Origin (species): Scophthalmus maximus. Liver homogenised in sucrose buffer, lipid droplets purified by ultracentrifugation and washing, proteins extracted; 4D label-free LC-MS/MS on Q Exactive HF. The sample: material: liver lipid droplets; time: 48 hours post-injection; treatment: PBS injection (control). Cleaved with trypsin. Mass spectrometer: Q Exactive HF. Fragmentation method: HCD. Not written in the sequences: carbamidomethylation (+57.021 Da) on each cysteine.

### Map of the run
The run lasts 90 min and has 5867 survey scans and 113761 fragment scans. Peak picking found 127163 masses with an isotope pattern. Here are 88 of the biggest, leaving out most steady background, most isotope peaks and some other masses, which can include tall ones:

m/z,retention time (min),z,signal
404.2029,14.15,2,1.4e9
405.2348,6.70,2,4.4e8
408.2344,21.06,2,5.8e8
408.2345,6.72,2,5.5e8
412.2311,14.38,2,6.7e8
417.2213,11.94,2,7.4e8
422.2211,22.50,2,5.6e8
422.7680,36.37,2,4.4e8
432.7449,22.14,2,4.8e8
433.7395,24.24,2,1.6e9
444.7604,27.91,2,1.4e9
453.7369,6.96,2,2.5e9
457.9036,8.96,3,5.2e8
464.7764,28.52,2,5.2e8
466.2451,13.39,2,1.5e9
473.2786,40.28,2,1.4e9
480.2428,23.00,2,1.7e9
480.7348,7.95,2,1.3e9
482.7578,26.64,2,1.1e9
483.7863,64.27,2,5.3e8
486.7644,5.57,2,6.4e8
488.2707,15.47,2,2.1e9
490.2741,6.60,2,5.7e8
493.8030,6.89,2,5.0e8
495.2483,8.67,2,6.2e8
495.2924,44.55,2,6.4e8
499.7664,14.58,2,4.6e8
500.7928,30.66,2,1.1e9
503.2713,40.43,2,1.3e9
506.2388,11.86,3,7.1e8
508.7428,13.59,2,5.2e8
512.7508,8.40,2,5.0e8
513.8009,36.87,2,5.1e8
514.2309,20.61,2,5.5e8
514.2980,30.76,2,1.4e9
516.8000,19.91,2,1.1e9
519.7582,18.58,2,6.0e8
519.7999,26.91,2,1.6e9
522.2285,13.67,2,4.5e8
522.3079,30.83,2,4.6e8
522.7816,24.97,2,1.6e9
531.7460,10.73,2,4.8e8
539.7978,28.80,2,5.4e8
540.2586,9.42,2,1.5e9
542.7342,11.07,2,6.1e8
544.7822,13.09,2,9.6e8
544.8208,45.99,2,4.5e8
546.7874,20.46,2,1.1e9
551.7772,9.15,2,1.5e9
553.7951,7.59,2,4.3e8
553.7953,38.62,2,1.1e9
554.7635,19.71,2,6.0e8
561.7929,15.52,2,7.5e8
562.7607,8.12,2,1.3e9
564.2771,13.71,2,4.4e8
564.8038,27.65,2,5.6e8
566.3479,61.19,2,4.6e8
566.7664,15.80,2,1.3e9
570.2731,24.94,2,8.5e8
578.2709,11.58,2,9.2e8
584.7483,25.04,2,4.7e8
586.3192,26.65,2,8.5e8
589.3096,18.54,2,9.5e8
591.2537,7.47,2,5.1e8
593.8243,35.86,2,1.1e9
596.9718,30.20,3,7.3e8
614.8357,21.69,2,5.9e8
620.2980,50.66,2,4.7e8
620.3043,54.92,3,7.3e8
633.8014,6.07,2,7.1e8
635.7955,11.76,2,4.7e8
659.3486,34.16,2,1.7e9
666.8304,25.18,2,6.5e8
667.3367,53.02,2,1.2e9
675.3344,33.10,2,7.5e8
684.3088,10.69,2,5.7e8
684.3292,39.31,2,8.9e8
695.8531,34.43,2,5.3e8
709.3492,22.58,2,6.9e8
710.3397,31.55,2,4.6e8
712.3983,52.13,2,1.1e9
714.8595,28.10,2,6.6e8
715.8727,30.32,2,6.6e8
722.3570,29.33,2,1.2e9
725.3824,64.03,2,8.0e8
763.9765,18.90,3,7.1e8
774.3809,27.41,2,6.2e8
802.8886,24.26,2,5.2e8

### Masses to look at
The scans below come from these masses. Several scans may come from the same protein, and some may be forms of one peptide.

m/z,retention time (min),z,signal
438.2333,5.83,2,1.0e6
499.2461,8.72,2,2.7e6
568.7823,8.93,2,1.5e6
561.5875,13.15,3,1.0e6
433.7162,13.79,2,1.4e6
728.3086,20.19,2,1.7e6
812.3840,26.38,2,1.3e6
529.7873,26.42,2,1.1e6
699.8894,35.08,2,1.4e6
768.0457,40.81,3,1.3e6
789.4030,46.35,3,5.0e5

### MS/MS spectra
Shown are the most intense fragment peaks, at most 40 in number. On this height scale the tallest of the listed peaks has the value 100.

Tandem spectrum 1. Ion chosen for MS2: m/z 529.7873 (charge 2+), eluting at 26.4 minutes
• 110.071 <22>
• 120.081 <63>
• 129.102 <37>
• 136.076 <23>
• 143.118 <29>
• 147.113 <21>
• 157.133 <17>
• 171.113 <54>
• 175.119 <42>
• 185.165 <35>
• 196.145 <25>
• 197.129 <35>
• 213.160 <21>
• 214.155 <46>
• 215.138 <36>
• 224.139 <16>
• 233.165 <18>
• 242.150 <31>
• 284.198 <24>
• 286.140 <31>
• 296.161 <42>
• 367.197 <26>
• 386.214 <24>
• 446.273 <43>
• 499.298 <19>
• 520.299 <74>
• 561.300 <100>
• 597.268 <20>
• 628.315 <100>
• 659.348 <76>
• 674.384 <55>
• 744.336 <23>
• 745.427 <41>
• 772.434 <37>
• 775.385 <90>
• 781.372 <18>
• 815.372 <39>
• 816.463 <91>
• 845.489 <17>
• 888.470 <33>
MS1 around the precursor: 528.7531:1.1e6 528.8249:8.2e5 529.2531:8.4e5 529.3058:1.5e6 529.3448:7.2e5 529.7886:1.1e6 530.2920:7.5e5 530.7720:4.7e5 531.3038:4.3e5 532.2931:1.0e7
Explained peaks:
120.081	imm. F
143.118	a2
171.113	b2
175.119	y1
284.198	b3
386.214	y3
628.315	y6
775.385	y7
888.470	y8
Top candidate: VALFGANPNR (probable)
From: V-type proton ATPase subunit E 1-like (F2P81_018913, A0A6A4SBY1)
Further peaks fit a co-eluting peptide: QLAALDAISR (2+, m/z 529.30): b2 242.150, y4 446.273, y5 561.300, y6 674.384, y8 816.463

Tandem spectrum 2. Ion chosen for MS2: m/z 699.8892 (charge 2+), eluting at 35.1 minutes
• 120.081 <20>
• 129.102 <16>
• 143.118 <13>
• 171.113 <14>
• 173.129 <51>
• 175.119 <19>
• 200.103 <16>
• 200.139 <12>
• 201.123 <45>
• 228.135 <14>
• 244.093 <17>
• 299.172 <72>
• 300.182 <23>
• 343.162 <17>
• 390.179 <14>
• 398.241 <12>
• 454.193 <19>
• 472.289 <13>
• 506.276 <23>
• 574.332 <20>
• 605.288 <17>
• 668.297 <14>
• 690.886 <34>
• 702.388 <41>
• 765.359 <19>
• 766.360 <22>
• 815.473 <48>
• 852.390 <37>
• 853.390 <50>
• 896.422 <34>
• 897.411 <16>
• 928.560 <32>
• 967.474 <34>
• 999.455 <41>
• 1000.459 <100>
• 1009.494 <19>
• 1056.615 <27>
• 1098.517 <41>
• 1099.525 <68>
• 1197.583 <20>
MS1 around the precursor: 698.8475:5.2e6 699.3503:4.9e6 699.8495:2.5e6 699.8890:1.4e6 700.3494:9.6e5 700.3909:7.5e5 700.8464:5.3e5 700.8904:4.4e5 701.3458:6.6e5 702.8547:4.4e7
Explained peaks:
175.119	y1
244.093	b2
343.162	b3
454.193	b4-17
574.332	y5
690.886	precursor-18(2+)
702.388	y6
815.473	y7
928.560	y8
1056.615	y9
Top candidate: QDVQLLQASIQR (secure)
From: V-type proton ATPase subunit E 1-like (F2P81_018913, A0A6A4SBY1)

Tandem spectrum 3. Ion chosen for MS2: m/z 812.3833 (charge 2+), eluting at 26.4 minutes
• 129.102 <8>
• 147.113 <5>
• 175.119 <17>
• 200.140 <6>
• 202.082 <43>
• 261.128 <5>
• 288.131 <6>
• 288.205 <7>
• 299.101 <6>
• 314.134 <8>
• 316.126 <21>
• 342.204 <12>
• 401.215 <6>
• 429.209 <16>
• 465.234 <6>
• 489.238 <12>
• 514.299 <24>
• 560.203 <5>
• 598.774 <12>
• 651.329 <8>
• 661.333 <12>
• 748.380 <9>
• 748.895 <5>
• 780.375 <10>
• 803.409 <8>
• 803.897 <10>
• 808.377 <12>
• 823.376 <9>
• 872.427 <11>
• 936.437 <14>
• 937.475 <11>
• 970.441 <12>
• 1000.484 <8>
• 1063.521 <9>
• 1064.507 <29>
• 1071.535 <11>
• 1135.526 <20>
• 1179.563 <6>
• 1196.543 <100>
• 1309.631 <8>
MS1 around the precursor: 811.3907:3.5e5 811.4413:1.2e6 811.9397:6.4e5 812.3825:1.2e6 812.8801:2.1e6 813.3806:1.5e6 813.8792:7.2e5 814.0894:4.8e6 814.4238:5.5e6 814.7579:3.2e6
Explained peaks:
175.119	y1
288.205	y2
342.204	b3
489.238	b4
514.299	y4
808.377	y6
936.437	y7
1064.507	y8
1135.526	y9
Top candidate: LDLM(ox)AQQMM(diox)PEIR (uncertain) or LDLM(ox)AQQM(diox)MPEIR (uncertain)
Localization is not certain.
From: V-type proton ATPase subunit E 1-like (F2P81_018913, A0A6A4SBY1)

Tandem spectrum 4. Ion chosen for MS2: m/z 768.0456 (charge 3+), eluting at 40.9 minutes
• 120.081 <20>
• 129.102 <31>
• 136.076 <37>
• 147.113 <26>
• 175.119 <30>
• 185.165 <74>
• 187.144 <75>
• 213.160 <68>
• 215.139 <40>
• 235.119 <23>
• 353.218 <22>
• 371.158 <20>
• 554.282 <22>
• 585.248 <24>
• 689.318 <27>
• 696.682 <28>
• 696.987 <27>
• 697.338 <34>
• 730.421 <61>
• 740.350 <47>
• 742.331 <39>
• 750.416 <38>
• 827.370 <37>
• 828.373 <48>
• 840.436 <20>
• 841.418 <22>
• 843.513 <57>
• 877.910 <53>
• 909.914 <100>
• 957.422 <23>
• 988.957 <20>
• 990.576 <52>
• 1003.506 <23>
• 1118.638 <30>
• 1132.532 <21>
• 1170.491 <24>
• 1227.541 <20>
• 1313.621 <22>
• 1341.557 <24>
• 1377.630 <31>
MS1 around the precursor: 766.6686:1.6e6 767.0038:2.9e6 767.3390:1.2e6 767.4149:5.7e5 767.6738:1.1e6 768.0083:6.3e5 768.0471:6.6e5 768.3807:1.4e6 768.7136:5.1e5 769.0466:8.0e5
Explained peaks:
120.081	imm. F
136.076	imm. Y
175.119	y1
187.144	a2
215.139	b2
840.436	y7
1003.506	y8
1132.532	y9
Top candidate: TLPHFVSQPYEYDSVLHNR (favoured) or VALSVQQGAATLHVDCSSTETK (outside chance)
The fragments do not clearly separate these candidates.
From: Ras-related protein Rab-6B (F2P81_006112, A0A6A4TFP9), if the peptide is right

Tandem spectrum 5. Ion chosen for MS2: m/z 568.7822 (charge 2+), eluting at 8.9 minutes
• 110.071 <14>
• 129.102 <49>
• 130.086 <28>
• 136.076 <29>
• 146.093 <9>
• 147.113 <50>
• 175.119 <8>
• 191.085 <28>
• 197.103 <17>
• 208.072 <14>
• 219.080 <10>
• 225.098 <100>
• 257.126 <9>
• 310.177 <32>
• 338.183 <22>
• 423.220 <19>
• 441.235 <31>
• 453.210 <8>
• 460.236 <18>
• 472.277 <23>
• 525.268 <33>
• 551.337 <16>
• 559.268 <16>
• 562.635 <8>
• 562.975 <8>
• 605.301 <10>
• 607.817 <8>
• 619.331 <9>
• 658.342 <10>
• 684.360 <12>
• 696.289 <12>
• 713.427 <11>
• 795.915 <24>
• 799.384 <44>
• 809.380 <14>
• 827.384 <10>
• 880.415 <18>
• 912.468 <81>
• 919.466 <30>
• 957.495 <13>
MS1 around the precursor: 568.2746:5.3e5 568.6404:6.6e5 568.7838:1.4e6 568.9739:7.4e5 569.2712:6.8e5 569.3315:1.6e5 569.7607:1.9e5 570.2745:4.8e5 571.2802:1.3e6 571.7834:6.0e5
Explained peaks:
110.071	imm. H
129.102	y1-18
130.086	y1-17
136.076	imm. Y
147.113	y1
197.103	a2
225.098	b2
310.177	y2
338.183	b3
453.210	b4
525.268	y9(2+)
684.360	y6
696.289	b7-18
799.384	y7
809.380	b8-18
827.384	b8
912.468	y8
Top candidate: SHLDSSSLYK (secure)
From: Putative apolipoprotein E-like (SMAX5B_013335, A0A2U9B4W7)

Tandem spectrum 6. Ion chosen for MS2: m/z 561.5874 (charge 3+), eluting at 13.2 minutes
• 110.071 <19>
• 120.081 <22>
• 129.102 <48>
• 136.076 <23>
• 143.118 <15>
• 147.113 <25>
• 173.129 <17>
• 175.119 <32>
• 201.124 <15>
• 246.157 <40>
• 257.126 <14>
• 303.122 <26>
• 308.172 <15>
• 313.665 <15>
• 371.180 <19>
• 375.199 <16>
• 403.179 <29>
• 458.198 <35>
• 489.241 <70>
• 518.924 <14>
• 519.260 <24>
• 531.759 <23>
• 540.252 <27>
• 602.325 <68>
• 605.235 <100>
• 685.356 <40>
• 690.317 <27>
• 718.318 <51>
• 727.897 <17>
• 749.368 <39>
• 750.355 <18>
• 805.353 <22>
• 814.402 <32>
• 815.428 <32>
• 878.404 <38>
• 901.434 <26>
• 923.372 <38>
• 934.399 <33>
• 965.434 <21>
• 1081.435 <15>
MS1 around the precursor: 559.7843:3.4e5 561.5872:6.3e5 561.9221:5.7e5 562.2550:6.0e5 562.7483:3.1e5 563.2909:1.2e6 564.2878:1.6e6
Explained peaks:
173.129	int(IS-28)
175.119	y1
201.124	int(IS)
246.157	y2
303.122	b5(2+)
375.199	y3
403.179	b7(2+)
458.198	b4
489.241	y4
540.252	precursor-64(3+)
602.325	y5
605.235	b5
718.318	b6
749.368	y6
805.353	b7
814.402	y7-64
878.404	y7
901.434	y8-64
934.399	b8
965.434	y8
1081.435	b9
Top candidate: ARDDM(ox)ISEM(ox)LNEAR (secure)
From: V-type proton ATPase subunit E 1-like (F2P81_018913, A0A6A4SBY1)

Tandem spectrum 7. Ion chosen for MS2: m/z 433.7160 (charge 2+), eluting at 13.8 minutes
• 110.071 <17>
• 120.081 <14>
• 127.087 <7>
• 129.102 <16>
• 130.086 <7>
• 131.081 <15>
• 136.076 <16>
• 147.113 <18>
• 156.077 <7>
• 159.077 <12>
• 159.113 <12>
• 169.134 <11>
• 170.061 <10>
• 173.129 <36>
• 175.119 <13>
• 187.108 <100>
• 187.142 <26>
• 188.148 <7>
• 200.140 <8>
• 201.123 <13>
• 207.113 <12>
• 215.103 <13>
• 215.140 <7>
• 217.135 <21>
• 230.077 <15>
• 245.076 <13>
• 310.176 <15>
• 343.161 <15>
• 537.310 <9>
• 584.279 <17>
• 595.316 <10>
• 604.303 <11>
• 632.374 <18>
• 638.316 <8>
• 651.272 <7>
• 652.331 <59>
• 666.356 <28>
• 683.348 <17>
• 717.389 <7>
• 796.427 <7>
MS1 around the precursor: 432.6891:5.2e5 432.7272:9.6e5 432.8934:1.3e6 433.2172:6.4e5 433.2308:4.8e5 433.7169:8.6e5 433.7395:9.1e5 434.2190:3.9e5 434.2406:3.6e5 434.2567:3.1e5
Explained peaks:
129.102	y1-18
130.086	y1-17
136.076	imm. Y
147.113	y1
187.108	a2
215.103	b2
310.176	y2
343.161	int(DNL)
652.331	y5
Top candidate: DVDNLYK (probable)
From: Putative apolipoprotein E-like (SMAX5B_013335, A0A2U9B4W7)

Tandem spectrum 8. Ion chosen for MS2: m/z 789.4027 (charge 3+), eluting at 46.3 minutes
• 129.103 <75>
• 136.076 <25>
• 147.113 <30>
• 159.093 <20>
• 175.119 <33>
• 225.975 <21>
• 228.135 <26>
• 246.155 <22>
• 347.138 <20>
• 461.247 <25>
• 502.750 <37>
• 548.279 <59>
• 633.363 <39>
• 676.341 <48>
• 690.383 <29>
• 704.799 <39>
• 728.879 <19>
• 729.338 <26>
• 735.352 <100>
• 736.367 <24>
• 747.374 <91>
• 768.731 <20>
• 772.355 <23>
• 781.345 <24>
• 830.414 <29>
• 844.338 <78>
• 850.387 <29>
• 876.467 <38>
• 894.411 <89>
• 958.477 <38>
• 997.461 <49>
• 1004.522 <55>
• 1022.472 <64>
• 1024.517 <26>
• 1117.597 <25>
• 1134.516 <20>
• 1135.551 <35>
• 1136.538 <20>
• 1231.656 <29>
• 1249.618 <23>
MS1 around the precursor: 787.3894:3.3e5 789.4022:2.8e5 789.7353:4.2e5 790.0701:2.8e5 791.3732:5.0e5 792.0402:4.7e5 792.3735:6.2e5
Explained peaks:
136.076	imm. Y
159.093	imm. W
175.119	y1
228.135	int(LN)
246.155	y2
347.138	int(QM(ox)A)
461.247	y4
548.279	y5
633.363	b5
676.341	y6
690.383	b6
747.374	y7
830.414	y14-17(2+)
876.467	b7
894.411	y8
958.477	y9-64
1004.522	b8
1022.472	y9
1117.597	b9
1135.551	y10
1231.656	b10
1249.618	y11
Top candidate: KLEYVGWQLNLQM(ox)AQSSQAR (secure)
From: COMM domain-containing protein (F2P81_014118, A0A6A4SVD7)

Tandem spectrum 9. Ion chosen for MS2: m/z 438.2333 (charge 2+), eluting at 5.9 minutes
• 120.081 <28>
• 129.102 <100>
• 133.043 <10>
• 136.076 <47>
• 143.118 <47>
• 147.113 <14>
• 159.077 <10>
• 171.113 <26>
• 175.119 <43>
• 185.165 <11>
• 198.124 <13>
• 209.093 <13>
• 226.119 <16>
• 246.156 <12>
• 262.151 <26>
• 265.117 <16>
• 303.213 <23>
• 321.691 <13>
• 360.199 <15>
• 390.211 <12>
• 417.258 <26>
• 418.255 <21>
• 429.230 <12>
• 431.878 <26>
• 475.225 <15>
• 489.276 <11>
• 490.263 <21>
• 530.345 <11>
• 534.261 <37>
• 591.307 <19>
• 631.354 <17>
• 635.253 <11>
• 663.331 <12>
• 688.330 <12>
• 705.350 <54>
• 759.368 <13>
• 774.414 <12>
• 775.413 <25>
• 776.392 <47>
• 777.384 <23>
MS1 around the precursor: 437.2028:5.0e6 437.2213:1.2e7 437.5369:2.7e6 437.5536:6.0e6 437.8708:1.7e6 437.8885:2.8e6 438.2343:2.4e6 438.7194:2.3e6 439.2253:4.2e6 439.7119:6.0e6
Explained peaks:
143.118	a2
171.113	b2
175.119	y1
262.151	y2
429.230	precursor-18(2+)
490.263	y4
591.307	y5
688.330	y6-17
705.350	y6
759.368	y7-17
776.392	y7
Top candidate: VANTLDSR (probable)
From: V-type proton ATPase subunit E 1-like (F2P81_018913, A0A6A4SBY1)

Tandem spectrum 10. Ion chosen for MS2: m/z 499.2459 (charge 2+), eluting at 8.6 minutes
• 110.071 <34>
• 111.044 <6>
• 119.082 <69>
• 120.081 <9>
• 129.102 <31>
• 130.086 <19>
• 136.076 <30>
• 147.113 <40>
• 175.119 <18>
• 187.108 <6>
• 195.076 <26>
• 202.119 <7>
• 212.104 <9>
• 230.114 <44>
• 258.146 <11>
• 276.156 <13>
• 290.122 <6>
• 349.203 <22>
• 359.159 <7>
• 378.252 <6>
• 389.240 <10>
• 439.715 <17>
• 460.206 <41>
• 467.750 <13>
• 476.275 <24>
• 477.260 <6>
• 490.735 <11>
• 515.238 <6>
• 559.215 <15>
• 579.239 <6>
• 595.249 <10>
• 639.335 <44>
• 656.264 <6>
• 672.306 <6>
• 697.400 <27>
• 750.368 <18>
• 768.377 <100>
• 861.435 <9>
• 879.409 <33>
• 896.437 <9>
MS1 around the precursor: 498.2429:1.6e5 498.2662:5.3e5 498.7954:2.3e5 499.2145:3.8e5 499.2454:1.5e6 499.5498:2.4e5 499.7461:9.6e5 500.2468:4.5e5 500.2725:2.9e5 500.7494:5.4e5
Explained peaks:
129.102	y1-18
130.086	y1-17
136.076	imm. Y
147.113	y1
202.119	a2
212.104	b2-18
230.114	b2
258.146	y2-18
276.156	y2
359.159	b3
389.240	y3
439.715	y7-18(2+)
476.275	y4
490.735	precursor-17(2+)
639.335	y5
750.368	y6-18
768.377	y6
879.409	y7-17
896.437	y7
Top candidate: TQEYSLEK (secure)
From: Ras-related protein Rab-6B (F2P81_006112, A0A6A4TFP9)

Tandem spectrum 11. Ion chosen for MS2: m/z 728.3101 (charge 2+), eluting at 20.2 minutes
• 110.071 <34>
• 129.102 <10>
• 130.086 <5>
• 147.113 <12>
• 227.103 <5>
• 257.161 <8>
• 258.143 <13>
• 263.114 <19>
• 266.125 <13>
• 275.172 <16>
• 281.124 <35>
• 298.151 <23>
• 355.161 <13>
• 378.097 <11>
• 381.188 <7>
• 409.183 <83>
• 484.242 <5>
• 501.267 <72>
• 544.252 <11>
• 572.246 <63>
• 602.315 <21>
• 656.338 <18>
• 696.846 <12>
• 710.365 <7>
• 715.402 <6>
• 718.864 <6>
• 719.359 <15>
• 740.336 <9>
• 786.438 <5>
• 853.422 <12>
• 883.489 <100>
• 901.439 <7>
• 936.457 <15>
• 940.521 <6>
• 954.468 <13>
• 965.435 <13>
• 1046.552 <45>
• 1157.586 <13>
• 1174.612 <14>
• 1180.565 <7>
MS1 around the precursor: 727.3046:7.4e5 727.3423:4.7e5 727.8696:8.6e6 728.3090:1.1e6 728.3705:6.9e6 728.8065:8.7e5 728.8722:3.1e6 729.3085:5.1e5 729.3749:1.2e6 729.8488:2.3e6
Relative to scan 6, the neutral mass is about 227.13 Da lighter. Shared peaks include scan 6's y5 and y8. Moved by the same mass: that scan's b5 to 378.097 (b3 here).
Explained peaks:
378.097	b3
602.315	y5
901.439	y8-64
965.435	y8
Top candidate: DDM(ox)ISEM(ox)LNEAR (probable)
From: V-type proton ATPase subunit E 1-like (F2P81_018913, A0A6A4SBY1)

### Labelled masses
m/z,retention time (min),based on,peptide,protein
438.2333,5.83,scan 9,VANTLDSR,V-type proton ATPase subunit E 1-like (A0A6A4SBY1)
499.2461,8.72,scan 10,TQEYSLEK,Ras-related protein Rab-6B (A0A6A4TFP9)
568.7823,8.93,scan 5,SHLDSSSLYK,Putative apolipoprotein E-like (A0A2U9B4W7)
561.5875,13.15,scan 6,ARDDM(ox)ISEM(ox)LNEAR,V-type proton ATPase subunit E 1-like (A0A6A4SBY1)
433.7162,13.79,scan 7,DVDNLYK,Putative apolipoprotein E-like (A0A2U9B4W7)
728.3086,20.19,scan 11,DDM(ox)ISEM(ox)LNEAR,V-type proton ATPase subunit E 1-like (A0A6A4SBY1)
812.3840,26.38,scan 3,LDLM(ox)AQQMM(diox)PEIR (site uncertain),V-type proton ATPase subunit E 1-like (A0A6A4SBY1)
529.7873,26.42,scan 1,VALFGANPNR,V-type proton ATPase subunit E 1-like (A0A6A4SBY1)
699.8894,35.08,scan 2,QDVQLLQASIQR,V-type proton ATPase subunit E 1-like (A0A6A4SBY1)
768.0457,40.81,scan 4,TLPHFVSQPYEYDSVLHNR (uncertain),"Ras-related protein Rab-6B (A0A6A4TFP9), if the peptide is right"
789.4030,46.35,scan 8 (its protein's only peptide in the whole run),KLEYVGWQLNLQM(ox)AQSSQAR,COMM domain-containing protein (A0A6A4SVD7) (rests on one peptide)

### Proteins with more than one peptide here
- Scans 1, 2, 3, 6, 9 and 11: 6 peptides of V-type proton ATPase subunit E 1-like (F2P81_018913, A0A6A4SBY1). These scans cover residues 194-207, 247-258 and 300-330 of its 334 residues.
- Scans 5 and 7: 2 peptides of Putative apolipoprotein E-like (SMAX5B_013335, A0A2U9B4W7). These scans cover residues 46-62 of its 329 residues.